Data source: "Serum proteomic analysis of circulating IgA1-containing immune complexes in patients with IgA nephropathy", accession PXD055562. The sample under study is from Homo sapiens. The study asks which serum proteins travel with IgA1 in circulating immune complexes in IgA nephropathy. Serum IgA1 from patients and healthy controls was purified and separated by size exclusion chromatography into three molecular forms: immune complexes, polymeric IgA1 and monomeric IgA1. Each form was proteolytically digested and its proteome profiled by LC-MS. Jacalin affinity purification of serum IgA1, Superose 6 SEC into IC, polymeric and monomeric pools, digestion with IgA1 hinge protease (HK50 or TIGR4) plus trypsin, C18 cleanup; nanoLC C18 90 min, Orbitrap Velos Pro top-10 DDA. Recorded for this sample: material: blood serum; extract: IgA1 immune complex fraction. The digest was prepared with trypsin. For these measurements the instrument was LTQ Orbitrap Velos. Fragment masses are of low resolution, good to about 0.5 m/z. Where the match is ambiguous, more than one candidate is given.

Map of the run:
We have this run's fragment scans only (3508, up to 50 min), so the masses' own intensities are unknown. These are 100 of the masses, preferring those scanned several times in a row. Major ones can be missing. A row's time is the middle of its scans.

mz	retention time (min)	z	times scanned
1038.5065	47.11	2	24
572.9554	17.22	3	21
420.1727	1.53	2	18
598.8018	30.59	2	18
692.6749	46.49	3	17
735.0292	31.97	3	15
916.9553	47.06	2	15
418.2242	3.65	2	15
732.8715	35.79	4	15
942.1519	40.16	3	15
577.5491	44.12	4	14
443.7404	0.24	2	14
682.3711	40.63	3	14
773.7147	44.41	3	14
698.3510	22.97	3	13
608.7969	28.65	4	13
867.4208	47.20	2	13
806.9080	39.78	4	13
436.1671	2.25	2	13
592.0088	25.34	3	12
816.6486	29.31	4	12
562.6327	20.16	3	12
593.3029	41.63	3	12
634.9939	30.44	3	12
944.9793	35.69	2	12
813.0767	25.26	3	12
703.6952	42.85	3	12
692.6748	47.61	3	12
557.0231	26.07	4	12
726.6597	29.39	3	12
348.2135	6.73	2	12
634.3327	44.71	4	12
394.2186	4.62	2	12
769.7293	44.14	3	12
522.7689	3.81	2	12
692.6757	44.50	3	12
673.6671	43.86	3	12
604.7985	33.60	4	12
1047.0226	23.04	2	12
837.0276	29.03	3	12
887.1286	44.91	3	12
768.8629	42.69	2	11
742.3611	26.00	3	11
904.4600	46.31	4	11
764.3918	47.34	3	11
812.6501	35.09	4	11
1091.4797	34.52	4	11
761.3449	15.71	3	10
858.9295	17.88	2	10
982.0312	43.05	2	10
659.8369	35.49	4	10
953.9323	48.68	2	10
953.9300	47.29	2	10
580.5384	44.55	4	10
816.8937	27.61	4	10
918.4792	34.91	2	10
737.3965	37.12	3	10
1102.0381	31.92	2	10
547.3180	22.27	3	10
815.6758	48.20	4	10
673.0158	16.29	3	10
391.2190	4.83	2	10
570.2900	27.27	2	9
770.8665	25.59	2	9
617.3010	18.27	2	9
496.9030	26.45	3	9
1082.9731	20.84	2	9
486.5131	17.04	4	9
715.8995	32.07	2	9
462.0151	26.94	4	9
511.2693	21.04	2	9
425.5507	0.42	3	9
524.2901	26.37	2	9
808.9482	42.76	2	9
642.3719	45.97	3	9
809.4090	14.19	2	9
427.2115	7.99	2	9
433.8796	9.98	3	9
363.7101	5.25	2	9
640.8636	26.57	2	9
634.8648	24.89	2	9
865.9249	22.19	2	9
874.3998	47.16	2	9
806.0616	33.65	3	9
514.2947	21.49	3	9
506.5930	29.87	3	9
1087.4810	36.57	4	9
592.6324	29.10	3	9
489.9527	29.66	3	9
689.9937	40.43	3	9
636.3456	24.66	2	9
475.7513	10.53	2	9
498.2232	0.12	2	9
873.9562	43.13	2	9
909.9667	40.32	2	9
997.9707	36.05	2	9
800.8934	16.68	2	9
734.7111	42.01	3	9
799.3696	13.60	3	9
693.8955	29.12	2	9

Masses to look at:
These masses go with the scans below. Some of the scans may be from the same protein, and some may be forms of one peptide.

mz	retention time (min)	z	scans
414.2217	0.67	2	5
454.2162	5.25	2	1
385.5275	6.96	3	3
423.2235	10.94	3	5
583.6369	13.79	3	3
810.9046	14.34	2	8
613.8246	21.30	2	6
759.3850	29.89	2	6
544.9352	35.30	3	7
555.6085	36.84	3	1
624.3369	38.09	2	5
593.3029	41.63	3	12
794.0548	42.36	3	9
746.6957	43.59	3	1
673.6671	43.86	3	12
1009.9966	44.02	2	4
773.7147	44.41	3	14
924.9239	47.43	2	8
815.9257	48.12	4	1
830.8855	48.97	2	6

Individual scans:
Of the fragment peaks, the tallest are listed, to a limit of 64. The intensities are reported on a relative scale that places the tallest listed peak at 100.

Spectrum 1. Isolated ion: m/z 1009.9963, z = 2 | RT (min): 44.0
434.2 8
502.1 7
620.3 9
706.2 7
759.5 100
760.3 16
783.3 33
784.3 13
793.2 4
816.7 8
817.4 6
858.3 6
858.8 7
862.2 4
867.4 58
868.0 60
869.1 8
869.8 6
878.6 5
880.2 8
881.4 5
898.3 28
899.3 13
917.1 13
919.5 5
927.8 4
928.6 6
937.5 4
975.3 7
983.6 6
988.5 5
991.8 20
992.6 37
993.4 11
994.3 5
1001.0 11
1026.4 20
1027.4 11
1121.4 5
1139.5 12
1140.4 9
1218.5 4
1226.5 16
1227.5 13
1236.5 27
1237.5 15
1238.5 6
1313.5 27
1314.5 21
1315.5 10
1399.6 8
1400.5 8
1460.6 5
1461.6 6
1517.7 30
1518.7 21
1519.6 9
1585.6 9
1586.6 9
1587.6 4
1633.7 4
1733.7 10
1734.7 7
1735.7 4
Peak identities:
434.2 y4
502.1 b4
620.3 y5
706.2 b6
759.5 y13 2+
783.3 y6
784.3 y6 M+1
793.2 b7
816.7 y14 2+
858.3 y15-H2O 2+
862.2 b8-H2O
867.4 y15 2+
880.2 b8
898.3 y7
899.3 y7 M+1
917.1 y16 2+
975.3 b9-H2O
1001.0 parent-H2O 2+
1026.4 y8
1027.4 y8 M+1
1121.4 b10
1139.5 y9
1140.4 y9 M+1
1218.5 b11-H2O
1226.5 y10
1227.5 y10 M+1
1236.5 b11
1237.5 b11 M+1
1313.5 y11
1314.5 y11 M+1
1399.6 b12
1400.5 b12 M+1
1460.6 y12
1517.7 y13
1518.7 y13 M+1
1585.6 b13
1586.6 b13 M+1
1733.7 y15
1734.7 y15 M+1
Assignment: WVTDGFSSLKDYWSTVK (secure)
Protein: Apolipoprotein C-III (APOC3, P02656)

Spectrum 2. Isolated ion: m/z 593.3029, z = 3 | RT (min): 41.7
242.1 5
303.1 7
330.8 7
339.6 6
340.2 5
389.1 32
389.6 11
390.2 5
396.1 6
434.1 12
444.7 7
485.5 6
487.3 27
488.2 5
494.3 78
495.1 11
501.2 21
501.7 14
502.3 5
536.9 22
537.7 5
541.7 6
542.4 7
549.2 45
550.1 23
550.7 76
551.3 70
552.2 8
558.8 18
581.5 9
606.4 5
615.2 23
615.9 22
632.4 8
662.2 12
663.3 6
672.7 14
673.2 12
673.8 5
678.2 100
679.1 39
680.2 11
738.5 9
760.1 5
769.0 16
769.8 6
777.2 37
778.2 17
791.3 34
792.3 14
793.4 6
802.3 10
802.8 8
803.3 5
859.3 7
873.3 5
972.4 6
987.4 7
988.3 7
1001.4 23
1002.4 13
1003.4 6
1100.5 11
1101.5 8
Peak identities:
242.1 b2
303.1 y2
339.6 y5 2+
389.1 y6 2+
396.1 b6 2+
434.1 y3
444.7 b7 2+
494.3 y8 2+
501.2 b8 2+
541.7 b9-H2O 2+
549.2 y4
550.7 b9 2+
558.8 y9 2+
606.4 b10-H2O 2+
615.2 b10 2+
632.4 y10 2+
662.2 b5
663.3 b5 M+1
672.7 b11 2+
678.2 y5
679.1 y5 M+1
738.5 b12 2+
769.0 y12 2+
777.2 y6
778.2 y6 M+1
791.3 b6
792.3 b6 M+1
802.3 b13 2+
873.3 y7-NH3
987.4 y8
1001.4 b8
1002.4 b8 M+1
1100.5 b9
1101.5 b9 M+1
Assignment: LKSWFEPLVEDMQR (secure)
Protein: Apolipoprotein E (APOE, P02649)

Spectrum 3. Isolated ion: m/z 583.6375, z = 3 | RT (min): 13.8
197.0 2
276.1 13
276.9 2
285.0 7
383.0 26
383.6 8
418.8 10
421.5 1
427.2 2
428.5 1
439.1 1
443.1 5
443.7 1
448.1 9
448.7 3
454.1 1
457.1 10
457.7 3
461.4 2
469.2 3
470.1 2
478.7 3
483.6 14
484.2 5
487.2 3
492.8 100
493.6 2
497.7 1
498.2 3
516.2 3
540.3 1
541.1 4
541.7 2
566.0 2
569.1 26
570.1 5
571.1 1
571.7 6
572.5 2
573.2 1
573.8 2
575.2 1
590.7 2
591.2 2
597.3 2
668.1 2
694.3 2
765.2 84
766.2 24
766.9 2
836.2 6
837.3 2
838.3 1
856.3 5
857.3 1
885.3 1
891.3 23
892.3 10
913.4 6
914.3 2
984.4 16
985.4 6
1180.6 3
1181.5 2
Peak identities:
285.0 y5 2+
383.0 y7 2+
418.8 y8 2+
448.1 b10-H2O 2+
457.1 b10 2+
483.6 b11-H2O 2+
492.8 b11 2+
498.2 b5
541.1 b12 2+
569.1 y5
570.1 y5 M+1
591.2 b13 2+
597.3 b6
765.2 y7
766.2 y7 M+1
836.2 y8
837.3 y8 M+1
913.4 b10
914.3 b10 M+1
984.4 b11
985.4 b11 M+1
1180.6 b13
1181.5 b13 M+1
Assignment: KVQAAVGTSAAPVPSDNH (secure)
Protein: Apolipoprotein E (APOE, P02649)

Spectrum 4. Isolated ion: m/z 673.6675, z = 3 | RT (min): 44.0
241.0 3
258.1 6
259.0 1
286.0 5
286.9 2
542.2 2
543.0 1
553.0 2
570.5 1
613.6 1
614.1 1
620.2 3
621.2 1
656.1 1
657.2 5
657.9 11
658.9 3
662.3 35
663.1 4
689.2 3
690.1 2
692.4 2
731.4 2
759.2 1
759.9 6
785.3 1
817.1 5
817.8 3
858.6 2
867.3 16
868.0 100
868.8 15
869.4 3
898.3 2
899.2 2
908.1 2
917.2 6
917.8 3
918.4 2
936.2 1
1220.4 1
Same neutral mass as scan 1, at another charge and at about the same time. The peaks in common include scan 1's y5, y14 2+, y15 2+ and y16 2+.
Peak identities:
258.1 a2
286.0 b2
620.2 y5
621.2 y5 M+1
657.2 y11 2+
817.1 y14 2+
867.3 y15 2+
908.1 y16-H2O 2+
917.2 y16 2+
Assignment: WVTDGFSSLKDYWSTVK (secure)
Protein: Apolipoprotein C-III (APOC3, P02656)

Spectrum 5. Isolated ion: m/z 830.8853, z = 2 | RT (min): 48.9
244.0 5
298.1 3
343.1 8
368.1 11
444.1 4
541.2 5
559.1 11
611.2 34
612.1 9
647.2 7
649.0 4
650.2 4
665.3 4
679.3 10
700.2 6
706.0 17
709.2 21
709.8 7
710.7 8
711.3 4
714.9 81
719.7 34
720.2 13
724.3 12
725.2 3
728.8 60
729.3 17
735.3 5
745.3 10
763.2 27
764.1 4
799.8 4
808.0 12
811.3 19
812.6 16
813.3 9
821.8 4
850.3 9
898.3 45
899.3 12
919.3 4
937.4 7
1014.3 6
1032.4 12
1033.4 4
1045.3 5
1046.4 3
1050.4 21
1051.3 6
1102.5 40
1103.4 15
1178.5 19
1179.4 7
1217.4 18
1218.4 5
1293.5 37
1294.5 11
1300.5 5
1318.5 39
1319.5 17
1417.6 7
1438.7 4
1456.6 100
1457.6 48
Peak identities:
244.0 b2
343.1 b3
368.1 y2
444.1 b4
541.2 b5-H2O
559.1 b5
611.2 y4
612.1 y4 M+1
647.2 b12 2+
700.2 y12-H2O 2+
709.2 y12 2+
724.3 y5
725.2 y5 M+1
728.8 b13 2+
735.3 a7
745.3 b7-H2O
763.2 b7
764.1 b7 M+1
811.3 y6
821.8 parent-H2O 2+
850.3 b8
898.3 y7
899.3 y7 M+1
919.3 b9-H2O
937.4 b9
1032.4 b10-H2O
1033.4 b10-H2O M+1
1045.3 y8
1046.4 y8 M+1
1050.4 b10
1051.3 b10 M+1
1102.5 y9
1103.4 y9 M+1
1178.5 b11
1179.4 b11 M+1
1217.4 y10
1218.4 y10 M+1
1293.5 b12
1294.5 b12 M+1
1300.5 y11-H2O
1318.5 y11
1319.5 y11 M+1
1417.6 y12
1438.7 b13-H2O
1456.6 b13
1457.6 b13 M+1
Assignment: GWVTDGFSSLKDYW (secure)
Protein: Apolipoprotein C-III (APOC3, P02656)

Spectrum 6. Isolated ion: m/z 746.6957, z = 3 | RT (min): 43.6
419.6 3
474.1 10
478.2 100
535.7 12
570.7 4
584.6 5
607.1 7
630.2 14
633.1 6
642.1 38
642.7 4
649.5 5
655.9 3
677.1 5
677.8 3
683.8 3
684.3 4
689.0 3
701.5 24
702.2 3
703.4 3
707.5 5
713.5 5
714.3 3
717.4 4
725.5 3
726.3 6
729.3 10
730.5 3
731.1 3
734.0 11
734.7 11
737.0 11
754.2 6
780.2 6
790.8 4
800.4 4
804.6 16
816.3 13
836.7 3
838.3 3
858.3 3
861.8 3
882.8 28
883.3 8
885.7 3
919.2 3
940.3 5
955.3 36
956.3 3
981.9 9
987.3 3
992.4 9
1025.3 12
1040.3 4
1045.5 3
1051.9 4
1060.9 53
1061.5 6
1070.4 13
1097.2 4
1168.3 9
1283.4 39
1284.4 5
Peak identities:
474.1 y5
478.2 y9 2+ or b4
535.7 y10 2+
584.6 b9 2+
607.1 b5
630.2 y6
642.1 b10 2+
729.3 y7
754.2 b6
804.6 b13 2+
816.3 y14 2+
858.3 y8
882.8 b14 2+
940.3 b7
955.3 y9
956.3 y9 M+1
981.9 b16 2+
1025.3 b17 2+
1060.9 b18 2+
1070.4 y10
1168.3 b9
1283.4 b10
1284.4 b10 M+1
Assignment: DKFSEFWDLDPEVRPTSAV (secure)
Protein: Apolipoprotein C-III (APOC3, P02656)

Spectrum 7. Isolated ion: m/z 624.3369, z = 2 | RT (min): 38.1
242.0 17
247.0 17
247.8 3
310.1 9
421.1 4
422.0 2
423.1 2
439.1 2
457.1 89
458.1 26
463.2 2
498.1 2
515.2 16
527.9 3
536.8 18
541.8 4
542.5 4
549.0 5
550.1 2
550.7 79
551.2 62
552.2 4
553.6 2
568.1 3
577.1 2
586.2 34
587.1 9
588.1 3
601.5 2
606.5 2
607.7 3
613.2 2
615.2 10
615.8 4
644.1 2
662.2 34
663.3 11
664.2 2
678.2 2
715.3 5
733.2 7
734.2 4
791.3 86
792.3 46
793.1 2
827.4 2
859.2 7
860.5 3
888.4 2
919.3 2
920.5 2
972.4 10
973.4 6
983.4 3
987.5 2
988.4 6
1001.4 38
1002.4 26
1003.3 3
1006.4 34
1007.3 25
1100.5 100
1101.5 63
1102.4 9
Compared with scan 2, the neutral mass is about 530.23 Da lighter. The peaks in common include scan 2's b2, b5, b6, b8, b9 and b9 2+. Shifted by that mass: scan 2's y6 to 247.0 (y2 here), y8 to 457.1 (y4 here).
Peak identities:
242.0 b2
247.0 y2
439.1 y4-H2O
457.1 y4
458.1 y4 M+1
498.1 b4-NH3
515.2 b4
550.7 b9 2+
568.1 y5-H2O
586.2 y5
587.1 y5 M+1
615.2 parent-H2O 2+
644.1 b5-H2O
662.2 b5
663.3 b5 M+1
733.2 y6
734.2 y6 M+1
791.3 b6
792.3 b6 M+1
888.4 b7
919.3 y7
983.4 b8-H2O
988.4 y8-H2O
1001.4 b8
1002.4 b8 M+1
1006.4 y8
1007.3 y8 M+1
1100.5 b9
1101.5 b9 M+1
Assignment: LKSWFEPLVE (secure)
Protein: Apolipoprotein E (APOE, P02649)

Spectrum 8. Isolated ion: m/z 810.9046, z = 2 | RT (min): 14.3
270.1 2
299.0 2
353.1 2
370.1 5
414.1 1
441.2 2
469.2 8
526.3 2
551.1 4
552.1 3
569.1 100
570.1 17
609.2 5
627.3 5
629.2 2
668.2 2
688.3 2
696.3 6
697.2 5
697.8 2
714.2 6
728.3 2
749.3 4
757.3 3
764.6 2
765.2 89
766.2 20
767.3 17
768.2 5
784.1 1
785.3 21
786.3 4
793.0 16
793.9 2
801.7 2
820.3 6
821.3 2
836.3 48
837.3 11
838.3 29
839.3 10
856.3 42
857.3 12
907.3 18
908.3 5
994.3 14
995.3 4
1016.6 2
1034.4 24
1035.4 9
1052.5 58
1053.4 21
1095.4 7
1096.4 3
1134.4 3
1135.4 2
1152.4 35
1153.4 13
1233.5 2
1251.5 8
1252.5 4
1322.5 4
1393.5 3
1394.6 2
Relative to scan 3, the neutral mass is about 128.10 Da lighter. The peaks in common include that scan's y5, y7 and y8. Shifted by that mass: that scan's b5 to 370.1 (b4 here), b6 to 469.2 (b5 here), b10 to 785.3 (b9 here), b11 to 856.3 (b10 here), b13 to 1052.5 (b12 here).
Peak identities:
270.1 y2
299.0 b3
353.1 b4-NH3
370.1 b4
441.2 a5
469.2 b5
526.3 b6
551.1 y5-H2O
569.1 y5
570.1 y5 M+1
609.2 b7-H2O
627.3 b7
668.2 y6
696.3 b8-H2O
714.2 b8
757.3 a9
765.2 y7
766.2 y7 M+1
785.3 b9
786.3 b9 M+1
836.3 y8
837.3 y8 M+1
838.3 b10-H2O
856.3 b10
857.3 b10 M+1
907.3 y9
908.3 y9 M+1
994.3 y10
995.3 y10 M+1
1034.4 b12-H2O
1052.5 b12
1053.4 b12 M+1
1095.4 y11
1096.4 y11 M+1
1134.4 y12-H2O
1152.4 y12
1153.4 y12 M+1
1233.5 y13-H2O
1251.5 y13
1252.5 y13 M+1
1322.5 y14
1393.5 y15
1394.6 y15 M+1
Assignment: VQAAVGTSAAPVPSDNH (secure)
Protein: Apolipoprotein E (APOE, P02649)

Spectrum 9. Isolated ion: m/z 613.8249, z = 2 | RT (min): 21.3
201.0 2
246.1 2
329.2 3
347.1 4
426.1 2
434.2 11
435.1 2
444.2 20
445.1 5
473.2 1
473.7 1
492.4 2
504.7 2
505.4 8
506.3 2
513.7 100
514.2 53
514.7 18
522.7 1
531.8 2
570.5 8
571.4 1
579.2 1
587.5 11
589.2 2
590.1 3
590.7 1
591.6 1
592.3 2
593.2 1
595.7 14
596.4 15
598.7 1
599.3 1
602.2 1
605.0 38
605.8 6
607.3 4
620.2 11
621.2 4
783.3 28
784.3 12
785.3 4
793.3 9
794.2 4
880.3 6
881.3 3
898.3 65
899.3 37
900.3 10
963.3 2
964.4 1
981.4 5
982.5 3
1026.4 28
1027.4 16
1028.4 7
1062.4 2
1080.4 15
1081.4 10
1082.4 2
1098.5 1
Relative to scan 1, this peptide measures about 792.34 Da lighter. Recurring here: that scan's y4, y5, y6, y7 and y8. Moved by the same mass: that scan's b11 to 444.2 (b4 here), b12 to 607.3 (b5 here), b13 to 793.3 (b6 here), y9 to 347.1 (y3 here).
Peak identities:
201.0 b2
246.1 y2
347.1 y3
426.1 b4-H2O
434.2 y4
435.1 y4 M+1
444.2 b4
445.1 b4 M+1
504.7 y8-H2O 2+
513.7 y8 2+
589.2 b5-H2O
590.1 b5-NH3
605.0 parent-H2O 2+
607.3 b5
620.2 y5
621.2 y5 M+1
783.3 y6
784.3 y6 M+1
793.3 b6
794.2 b6 M+1
898.3 y7
899.3 y7 M+1
963.3 b8-H2O
981.4 b8
982.5 b8 M+1
1026.4 y8
1027.4 y8 M+1
1080.4 b9
1081.4 b9 M+1
Assignment: SLKDYWSTVK (secure)
Protein: Apolipoprotein C-III (APOC3, P02656)

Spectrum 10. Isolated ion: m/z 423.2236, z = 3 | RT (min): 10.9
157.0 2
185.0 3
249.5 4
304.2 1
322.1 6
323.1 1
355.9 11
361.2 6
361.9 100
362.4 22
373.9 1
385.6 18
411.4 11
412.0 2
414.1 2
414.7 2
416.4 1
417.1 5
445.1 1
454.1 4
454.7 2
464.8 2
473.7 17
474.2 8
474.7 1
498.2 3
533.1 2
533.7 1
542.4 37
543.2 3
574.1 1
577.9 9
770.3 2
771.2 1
Peak identities:
185.0 b2
249.5 y4 2+
322.1 b3
355.9 y9-H2O 3+
361.9 y9 3+
385.6 b7 2+ or y10 3+
417.1 parent-H2O 3+
454.1 b8 2+
464.8 y8-H2O 2+
473.7 y8 2+
498.2 y4
542.4 y9 2+
577.9 y10 2+
770.3 b7
771.2 b7 M+1
Assignment: IAHGYVEHSVR (secure)
Protein: Haptoglobin (HP, P00738)

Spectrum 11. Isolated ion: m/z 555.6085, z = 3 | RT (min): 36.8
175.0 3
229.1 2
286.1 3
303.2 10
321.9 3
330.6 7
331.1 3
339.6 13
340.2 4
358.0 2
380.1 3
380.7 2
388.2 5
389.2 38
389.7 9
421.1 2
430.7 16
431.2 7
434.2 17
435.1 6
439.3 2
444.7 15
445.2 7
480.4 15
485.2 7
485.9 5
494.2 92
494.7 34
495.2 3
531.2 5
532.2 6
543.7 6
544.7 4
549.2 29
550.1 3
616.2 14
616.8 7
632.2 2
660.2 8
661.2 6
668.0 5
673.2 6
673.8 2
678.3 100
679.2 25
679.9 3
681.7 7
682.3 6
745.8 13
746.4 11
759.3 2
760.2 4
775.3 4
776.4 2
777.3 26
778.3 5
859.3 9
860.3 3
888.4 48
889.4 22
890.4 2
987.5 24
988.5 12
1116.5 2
Against scan 2, the neutral mass is about 113.08 Da lighter. Recurring here: scan 2's y2, y3, y6 and y6 2+. Moved by the same mass, divided by the ion's charge: that scan's b7 2+ to 388.2 (b6 2+ here), b8 to 888.4 (b7 here), b8 2+ to 444.7 (b7 2+ here), b11 2+ to 616.2 (b10 2+ here), b12 2+ to 681.7 (b11 2+ here).
Peak identities:
175.0 y1
286.1 y2-NH3
303.2 y2
339.6 b5 2+ or y5 2+
388.2 b6 2+
389.2 y6 2+
434.2 y3
435.1 y3 M+1
444.7 b7 2+
494.2 y8 2+ or b8 2+
549.2 y4 or b4
616.2 b10 2+
678.3 y5 or b5
681.7 b11 2+
745.8 b12 2+
759.3 y6-H2O
775.3 b6
776.4 b6 M+1
777.3 y6
778.3 y6 M+1
888.4 b7
889.4 b7 M+1
987.5 y8 or b8
Assignment: KSWFEPLVEDMQR (secure)
Protein: Apolipoprotein E (APOE, P02649)

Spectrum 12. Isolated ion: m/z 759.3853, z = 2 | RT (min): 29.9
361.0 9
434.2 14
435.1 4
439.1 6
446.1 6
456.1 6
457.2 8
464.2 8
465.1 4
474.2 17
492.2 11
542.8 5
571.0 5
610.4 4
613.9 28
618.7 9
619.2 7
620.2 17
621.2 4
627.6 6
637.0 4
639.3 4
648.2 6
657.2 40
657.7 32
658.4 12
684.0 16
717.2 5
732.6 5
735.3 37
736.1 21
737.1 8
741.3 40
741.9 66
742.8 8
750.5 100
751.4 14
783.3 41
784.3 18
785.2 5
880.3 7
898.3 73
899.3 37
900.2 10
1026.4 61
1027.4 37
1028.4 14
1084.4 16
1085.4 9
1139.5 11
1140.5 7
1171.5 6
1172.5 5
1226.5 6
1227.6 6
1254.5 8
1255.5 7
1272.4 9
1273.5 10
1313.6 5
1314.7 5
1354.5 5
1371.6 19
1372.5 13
Compared with scan 9, this peptide measures about 291.12 Da heavier. The peaks in common include that scan's y4, y6, y7 and y8. Shifted by that mass: that scan's b2 to 492.2 (b5 here), b4 to 735.3 (b7 here), b6 to 1084.4 (b9 here), b8 to 1272.4 (b11 here), b9 to 1371.6 (b12 here).
Peak identities:
361.0 b4-H2O
434.2 y4
435.1 y4 M+1
464.2 a5
474.2 b5-H2O
492.2 b5
613.9 y10 2+
620.2 y5 or b6
648.2 y11-H2O 2+
657.2 y11 2+
717.2 b7-H2O
735.3 b7
736.1 b7 M+1
750.5 parent-H2O 2+
783.3 y6
784.3 y6 M+1
898.3 y7
899.3 y7 M+1
1026.4 y8
1027.4 y8 M+1
1084.4 b9
1085.4 b9 M+1
1139.5 y9
1140.5 y9 M+1
1171.5 b10
1172.5 b10 M+1
1226.5 y10
1254.5 b11-H2O
1272.4 b11
1313.6 y11
1354.5 b12-NH3
1371.6 b12
1372.5 b12 M+1
Assignment: GFSSLKDYWSTVK (secure)
Protein: Apolipoprotein C-III (APOC3, P02656)

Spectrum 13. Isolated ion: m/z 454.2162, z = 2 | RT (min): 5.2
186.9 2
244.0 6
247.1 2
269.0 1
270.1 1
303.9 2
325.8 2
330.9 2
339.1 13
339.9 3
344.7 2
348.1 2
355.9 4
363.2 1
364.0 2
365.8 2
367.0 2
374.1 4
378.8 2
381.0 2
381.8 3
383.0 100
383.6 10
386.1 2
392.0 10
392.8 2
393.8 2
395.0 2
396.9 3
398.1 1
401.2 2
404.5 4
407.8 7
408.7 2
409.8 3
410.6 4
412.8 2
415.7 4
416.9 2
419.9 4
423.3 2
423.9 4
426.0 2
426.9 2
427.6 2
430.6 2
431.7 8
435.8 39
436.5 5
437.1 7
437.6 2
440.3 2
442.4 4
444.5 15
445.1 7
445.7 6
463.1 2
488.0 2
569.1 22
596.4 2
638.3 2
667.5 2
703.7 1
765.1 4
Against scan 8, the neutral mass is about 713.38 Da lighter. Recurring here: scan 8's y5 and y7. Moved by the same mass: that scan's b12 to 339.1 (b4 here).
Peak identities:
339.1 b4
383.0 y7 2+
435.8 b5
569.1 y5
765.1 y7
Assignment: AAPVPSDNH (favoured)
Protein: Apolipoprotein E (APOE, P02649), if the peptide is right

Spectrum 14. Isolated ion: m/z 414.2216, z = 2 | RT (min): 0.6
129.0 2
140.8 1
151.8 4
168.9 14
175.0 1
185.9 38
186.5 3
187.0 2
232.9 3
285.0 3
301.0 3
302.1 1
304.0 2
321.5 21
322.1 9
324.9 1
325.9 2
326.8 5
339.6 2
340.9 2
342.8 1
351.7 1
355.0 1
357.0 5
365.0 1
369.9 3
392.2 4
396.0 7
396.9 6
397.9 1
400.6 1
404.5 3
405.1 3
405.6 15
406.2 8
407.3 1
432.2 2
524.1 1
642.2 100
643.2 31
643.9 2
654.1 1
Peak identities:
168.9 b2-NH3
185.9 b2
304.0 y2
321.5 y5 2+
396.0 b4
405.1 parent-H2O 2+
406.2 parent-NH3 2+
432.2 y3
642.2 y5
643.2 y5 M+1
Assignment: GQPLQER (probable)
Protein: Apolipoprotein E (APOE, P02649)

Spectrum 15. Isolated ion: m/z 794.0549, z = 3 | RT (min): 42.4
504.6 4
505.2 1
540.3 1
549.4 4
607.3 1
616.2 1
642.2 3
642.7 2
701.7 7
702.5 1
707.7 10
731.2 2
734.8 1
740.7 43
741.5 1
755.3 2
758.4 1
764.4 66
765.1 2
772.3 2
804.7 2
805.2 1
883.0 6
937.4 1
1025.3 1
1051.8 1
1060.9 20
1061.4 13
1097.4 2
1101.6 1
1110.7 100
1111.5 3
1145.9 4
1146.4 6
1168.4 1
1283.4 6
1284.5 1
Against scan 6, the neutral mass is about 142.08 Da heavier. Shared peaks include that scan's b10, b10 2+, b14 2+ and b18 2+. Shifted by that mass: that scan's y6 to 772.3 (y8 here).
Peak identities:
549.4 y11 2+
642.2 b10 2+
707.7 b18 3+
740.7 b19 3+
764.4 b20 3+
772.3 y8
883.0 b14 2+
1060.9 b18 2+
1110.7 b19 2+
1146.4 b20 2+
1283.4 b10
1284.5 b10 M+1
Assignment: DKFSEFWDLDPEVRPTSAVAA (secure)
Protein: Apolipoprotein C-III (APOC3, P02656)

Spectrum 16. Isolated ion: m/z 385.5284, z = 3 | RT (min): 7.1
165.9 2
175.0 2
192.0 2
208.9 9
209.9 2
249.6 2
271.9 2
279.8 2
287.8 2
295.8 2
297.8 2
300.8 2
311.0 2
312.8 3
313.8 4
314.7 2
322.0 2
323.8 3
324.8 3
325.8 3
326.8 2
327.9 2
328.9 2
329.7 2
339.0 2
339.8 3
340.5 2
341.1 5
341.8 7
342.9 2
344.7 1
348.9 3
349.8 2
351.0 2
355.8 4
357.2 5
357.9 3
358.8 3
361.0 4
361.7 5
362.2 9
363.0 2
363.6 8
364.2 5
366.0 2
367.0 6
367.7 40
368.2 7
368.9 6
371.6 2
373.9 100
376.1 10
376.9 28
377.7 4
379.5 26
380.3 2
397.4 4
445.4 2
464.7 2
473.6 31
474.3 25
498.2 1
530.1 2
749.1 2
Against scan 10, this peptide measures about 113.09 Da lighter. The peaks in common include that scan's y8 2+ and y9 3+. Shifted by that mass: scan 10's b3 to 208.9 (b2 here).
Peak identities:
208.9 b2
361.0 y3
362.2 y9 3+
363.6 y6 2+
379.5 parent-H2O 3+
473.6 y8 2+
Assignment: AHGYVEHSVR (secure)
Protein: Haptoglobin (HP, P00738)

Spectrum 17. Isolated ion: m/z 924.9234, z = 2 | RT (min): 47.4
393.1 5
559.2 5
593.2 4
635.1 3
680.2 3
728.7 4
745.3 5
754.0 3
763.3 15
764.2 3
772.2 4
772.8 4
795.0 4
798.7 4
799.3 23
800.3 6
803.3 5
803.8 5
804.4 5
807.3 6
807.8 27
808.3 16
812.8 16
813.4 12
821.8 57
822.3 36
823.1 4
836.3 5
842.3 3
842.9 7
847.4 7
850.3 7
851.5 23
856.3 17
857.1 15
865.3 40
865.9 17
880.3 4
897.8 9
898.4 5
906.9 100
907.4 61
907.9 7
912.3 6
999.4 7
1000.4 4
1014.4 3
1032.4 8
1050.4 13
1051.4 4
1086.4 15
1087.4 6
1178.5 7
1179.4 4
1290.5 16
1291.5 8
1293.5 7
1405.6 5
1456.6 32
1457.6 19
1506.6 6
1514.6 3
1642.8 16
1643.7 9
Relative to scan 5, the neutral mass is about 188.08 Da heavier. The peaks in common include that scan's b5, b7, b8, b10, b11, b12 and b13. Shifted by that mass: scan 5's y4 to 799.3 (y6 here), y5 to 912.3 (y7 here), y6 to 999.4 (y8 here), y7 to 1086.4 (y9 here), y9 to 1290.5 (y11 here).
Peak identities:
393.1 y3
559.2 b5
745.3 b7-H2O
754.0 y13 2+
763.3 b7
764.2 b7 M+1
799.3 y6
800.3 y6 M+1
803.3 y14 2+
812.8 b14-H2O 2+
821.8 b14 2+
850.3 b8
856.3 b15-H2O 2+
865.3 b15 2+
912.3 y7
999.4 y8
1000.4 y8 M+1
1032.4 b10-H2O
1050.4 b10
1051.4 b10 M+1
1086.4 y9
1087.4 y9 M+1
1178.5 b11
1179.4 b11 M+1
1290.5 y11
1291.5 y11 M+1
1293.5 b12
1405.6 y12
1456.6 b13
1457.6 b13 M+1
1506.6 y13
1642.8 b14
1643.7 b14 M+1
Assignment: GWVTDGFSSLKDYWST (secure)
Protein: Apolipoprotein C-III (APOC3, P02656)

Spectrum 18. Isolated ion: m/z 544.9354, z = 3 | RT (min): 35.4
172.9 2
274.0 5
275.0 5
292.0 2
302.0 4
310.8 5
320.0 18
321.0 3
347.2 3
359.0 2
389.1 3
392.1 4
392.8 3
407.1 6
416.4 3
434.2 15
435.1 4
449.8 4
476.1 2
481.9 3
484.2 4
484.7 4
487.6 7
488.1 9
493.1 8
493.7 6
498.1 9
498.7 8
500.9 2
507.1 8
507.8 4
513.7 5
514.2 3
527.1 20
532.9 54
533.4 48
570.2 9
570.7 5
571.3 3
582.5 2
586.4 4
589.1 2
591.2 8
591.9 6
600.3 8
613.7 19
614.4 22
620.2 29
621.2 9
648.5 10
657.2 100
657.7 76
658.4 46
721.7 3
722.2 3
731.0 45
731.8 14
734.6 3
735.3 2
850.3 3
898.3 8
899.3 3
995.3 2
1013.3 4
Against scan 12, this peptide measures about 115.03 Da heavier. Shared peaks include that scan's y4, y7, y10 2+ and y11 2+. Shifted by that mass: scan 12's b7 to 850.3 (b8 here).
Peak identities:
172.9 b2
292.0 a3
320.0 b3
347.2 y3
389.1 b4-H2O
407.1 b4
434.2 y4
435.1 y4 M+1
449.8 y7 2+
476.1 b5-H2O
498.1 b9-H2O 2+
507.1 b9 2+
513.7 y8 2+
570.2 y9 2+
591.2 b10-H2O 2+
600.3 b10 2+
613.7 y10 2+
620.2 y5
621.2 y5 M+1
648.5 y11-H2O 2+
657.2 y11 2+
731.0 y12 2+
735.3 b7
850.3 b8
898.3 y7
899.3 y7 M+1
1013.3 b9
Assignment: DGFSSLKDYWSTVK (secure)
Protein: Apolipoprotein C-III (APOC3, P02656)

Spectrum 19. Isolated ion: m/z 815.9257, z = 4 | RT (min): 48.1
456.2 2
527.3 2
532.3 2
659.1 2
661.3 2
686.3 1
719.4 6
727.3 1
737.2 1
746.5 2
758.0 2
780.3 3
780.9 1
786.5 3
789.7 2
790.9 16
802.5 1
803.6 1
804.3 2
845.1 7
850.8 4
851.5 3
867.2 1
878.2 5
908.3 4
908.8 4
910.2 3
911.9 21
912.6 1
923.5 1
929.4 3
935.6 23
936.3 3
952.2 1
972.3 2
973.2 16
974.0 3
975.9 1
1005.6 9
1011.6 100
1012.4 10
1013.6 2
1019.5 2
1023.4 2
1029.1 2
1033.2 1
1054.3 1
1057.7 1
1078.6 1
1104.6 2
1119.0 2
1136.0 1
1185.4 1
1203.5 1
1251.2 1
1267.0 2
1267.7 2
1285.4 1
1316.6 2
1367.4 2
Peak identities:
780.3 b13 2+
845.1 b14-H2O 2+
850.8 y15 2+
908.3 y16 2+
Assignment: ELLLNLIEYLCKNFGTDPEVTDLVHNTR as its M+1 isotope (uncertain) or VAVKTMKPGSMSVEAFLAEANVMKTLQHDK (outside chance)
More than one sequence is compatible with the scan.
Protein: Carboxypeptidase D (CPD, O75976), if the peptide is right

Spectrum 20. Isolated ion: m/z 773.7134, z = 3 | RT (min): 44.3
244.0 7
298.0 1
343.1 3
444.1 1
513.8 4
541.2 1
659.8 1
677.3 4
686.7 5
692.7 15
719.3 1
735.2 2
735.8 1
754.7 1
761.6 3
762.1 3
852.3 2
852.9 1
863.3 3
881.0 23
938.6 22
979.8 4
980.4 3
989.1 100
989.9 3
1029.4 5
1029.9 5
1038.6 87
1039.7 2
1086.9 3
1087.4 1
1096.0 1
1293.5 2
Relative to scan 17, the neutral mass is about 470.29 Da heavier. Recurring here: scan 17's b12. Moved by the same mass, divided by the ion's charge: that scan's y3 to 863.3 (y7 here), y13 2+ to 989.1 (y17 2+ here), y14 2+ to 1038.6 (y18 2+ here).
Peak identities:
244.0 b2
343.1 b3
444.1 b4
677.3 y6
692.7 y18 3+
852.3 y14 2+
863.3 y7
881.0 y15 2+
938.6 y16 2+
979.8 y17-H2O 2+
989.1 y17 2+
1038.6 y18 2+
1086.9 b19 2+
1293.5 b12
Assignment: GWVTDGFSSLKDYWSTVKDK (secure)
Protein: Apolipoprotein C-III (APOC3, P02656)

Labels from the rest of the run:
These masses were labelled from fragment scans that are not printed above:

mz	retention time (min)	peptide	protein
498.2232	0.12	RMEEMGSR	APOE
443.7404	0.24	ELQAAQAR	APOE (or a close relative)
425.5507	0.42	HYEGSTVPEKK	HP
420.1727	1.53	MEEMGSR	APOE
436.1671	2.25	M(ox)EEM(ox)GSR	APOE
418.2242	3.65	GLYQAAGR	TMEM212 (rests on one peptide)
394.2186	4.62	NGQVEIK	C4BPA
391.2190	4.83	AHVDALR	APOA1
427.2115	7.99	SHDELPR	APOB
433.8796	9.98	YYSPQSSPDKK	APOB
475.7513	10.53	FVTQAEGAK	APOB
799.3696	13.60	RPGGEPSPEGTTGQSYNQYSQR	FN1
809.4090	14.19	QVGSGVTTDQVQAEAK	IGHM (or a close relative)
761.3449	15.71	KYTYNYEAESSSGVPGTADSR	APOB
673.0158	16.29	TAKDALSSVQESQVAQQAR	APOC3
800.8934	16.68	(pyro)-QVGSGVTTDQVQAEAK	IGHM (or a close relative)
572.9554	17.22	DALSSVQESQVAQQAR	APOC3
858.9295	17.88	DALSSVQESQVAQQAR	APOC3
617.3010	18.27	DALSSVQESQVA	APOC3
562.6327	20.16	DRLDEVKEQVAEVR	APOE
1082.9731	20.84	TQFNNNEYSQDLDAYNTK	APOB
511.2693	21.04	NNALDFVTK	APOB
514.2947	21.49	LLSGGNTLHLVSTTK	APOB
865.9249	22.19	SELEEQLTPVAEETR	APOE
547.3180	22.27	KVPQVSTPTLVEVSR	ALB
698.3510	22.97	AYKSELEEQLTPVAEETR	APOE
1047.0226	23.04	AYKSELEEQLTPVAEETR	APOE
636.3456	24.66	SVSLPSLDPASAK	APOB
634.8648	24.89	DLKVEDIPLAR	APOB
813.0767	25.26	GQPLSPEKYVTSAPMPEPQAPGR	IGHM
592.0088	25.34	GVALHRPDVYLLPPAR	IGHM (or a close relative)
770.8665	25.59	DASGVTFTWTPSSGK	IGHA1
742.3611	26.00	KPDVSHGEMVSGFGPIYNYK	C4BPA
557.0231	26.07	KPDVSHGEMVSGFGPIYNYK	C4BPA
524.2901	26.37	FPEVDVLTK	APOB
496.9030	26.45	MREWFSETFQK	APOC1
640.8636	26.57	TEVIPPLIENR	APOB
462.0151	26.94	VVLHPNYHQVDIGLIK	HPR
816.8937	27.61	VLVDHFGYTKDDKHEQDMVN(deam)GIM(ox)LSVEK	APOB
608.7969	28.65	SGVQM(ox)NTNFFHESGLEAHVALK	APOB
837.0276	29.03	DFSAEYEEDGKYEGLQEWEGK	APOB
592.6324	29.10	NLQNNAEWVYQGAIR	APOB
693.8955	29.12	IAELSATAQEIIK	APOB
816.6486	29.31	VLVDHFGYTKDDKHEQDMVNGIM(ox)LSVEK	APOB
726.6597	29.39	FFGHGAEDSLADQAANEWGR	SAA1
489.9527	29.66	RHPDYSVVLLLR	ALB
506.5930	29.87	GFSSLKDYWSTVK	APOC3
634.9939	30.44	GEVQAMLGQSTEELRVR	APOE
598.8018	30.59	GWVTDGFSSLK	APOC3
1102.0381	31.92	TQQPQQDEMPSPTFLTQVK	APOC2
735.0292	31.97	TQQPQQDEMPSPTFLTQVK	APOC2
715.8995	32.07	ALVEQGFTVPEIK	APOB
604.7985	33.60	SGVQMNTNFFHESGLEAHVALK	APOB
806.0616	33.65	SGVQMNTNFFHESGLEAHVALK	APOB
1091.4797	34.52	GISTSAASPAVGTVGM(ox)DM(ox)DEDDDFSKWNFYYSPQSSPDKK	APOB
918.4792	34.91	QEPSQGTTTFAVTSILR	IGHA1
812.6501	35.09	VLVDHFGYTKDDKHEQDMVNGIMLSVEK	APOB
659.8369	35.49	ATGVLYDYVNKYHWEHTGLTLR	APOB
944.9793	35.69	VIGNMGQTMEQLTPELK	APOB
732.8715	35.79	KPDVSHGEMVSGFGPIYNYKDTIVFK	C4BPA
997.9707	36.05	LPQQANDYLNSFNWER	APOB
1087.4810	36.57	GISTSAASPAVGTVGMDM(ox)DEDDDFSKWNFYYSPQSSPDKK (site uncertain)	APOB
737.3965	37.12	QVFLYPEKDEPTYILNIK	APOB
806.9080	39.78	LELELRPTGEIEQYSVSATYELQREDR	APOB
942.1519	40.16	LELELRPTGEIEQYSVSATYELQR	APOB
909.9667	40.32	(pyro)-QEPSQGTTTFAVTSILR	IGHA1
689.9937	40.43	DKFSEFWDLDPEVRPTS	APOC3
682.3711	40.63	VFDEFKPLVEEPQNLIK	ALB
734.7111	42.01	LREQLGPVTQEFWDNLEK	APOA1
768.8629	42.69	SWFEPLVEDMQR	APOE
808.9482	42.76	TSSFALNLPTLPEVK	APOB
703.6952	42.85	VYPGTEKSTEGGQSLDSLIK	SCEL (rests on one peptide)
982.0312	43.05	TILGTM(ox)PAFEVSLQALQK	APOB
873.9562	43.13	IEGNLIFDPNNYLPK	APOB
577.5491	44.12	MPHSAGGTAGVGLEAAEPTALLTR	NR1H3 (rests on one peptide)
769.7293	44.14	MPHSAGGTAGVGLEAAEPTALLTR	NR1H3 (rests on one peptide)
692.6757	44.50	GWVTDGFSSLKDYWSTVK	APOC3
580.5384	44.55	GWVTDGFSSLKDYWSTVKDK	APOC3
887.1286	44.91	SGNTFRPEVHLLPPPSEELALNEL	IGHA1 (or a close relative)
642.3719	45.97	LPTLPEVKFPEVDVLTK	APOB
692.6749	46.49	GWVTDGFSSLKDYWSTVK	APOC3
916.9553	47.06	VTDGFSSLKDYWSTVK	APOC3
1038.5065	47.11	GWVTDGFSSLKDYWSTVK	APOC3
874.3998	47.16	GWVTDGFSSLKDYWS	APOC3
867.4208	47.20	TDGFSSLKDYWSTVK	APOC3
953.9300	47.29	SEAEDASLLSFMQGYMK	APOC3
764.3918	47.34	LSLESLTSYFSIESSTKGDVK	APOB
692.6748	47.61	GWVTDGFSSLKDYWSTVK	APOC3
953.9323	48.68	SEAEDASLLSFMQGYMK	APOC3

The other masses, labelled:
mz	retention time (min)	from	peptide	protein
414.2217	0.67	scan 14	GQPLQER	APOE
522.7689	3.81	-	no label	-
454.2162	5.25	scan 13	AAPVPSDNH (uncertain)	APOE, if the peptide is right
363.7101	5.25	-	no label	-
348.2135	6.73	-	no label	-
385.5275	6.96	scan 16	AHGYVEHSVR	HP
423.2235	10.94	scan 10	IAHGYVEHSVR	HP
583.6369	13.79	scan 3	KVQAAVGTSAAPVPSDNH	APOE
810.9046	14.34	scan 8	VQAAVGTSAAPVPSDNH	APOE
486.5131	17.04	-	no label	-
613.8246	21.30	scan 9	SLKDYWSTVK	APOC3
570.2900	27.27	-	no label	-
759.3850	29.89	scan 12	GFSSLKDYWSTVK	APOC3
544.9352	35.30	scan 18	DGFSSLKDYWSTVK	APOC3
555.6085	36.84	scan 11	KSWFEPLVEDMQR	APOE
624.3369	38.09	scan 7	LKSWFEPLVE	APOE
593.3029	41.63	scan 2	LKSWFEPLVEDMQR	APOE
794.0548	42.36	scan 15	DKFSEFWDLDPEVRPTSAVAA	APOC3
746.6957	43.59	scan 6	DKFSEFWDLDPEVRPTSAV	APOC3
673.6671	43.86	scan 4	WVTDGFSSLKDYWSTVK	APOC3
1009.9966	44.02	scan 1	WVTDGFSSLKDYWSTVK	APOC3
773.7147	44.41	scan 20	GWVTDGFSSLKDYWSTVKDK	APOC3
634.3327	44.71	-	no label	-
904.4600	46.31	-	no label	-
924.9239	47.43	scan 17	GWVTDGFSSLKDYWST	APOC3
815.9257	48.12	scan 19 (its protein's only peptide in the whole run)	ELLLNLIEYLCKNFGTDPEVTDLVHNTR as its M+1 isotope (uncertain)	CPD, if the peptide is right (rests on one peptide)
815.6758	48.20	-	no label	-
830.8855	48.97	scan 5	GWVTDGFSSLKDYW	APOC3

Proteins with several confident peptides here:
- Scans 1, 4, 5, 6, 9, 12, 15, 17, 18 and 20: 9 peptides of Apolipoprotein C-III (APOC3, P02656). These scans cover residues 61-99 of its 99 residues.
- Scans 2, 3, 7, 8, 11 and 14: 6 peptides of Apolipoprotein E (APOE, P02649). These scans cover residues 218-224, 279-292 and 300-317 of its 317 residues. Scan 13 may belong here too.
- Scans 10 and 16: 2 peptides of Haptoglobin (HP, P00738). These scans cover residues 39-49 of its 406 residues.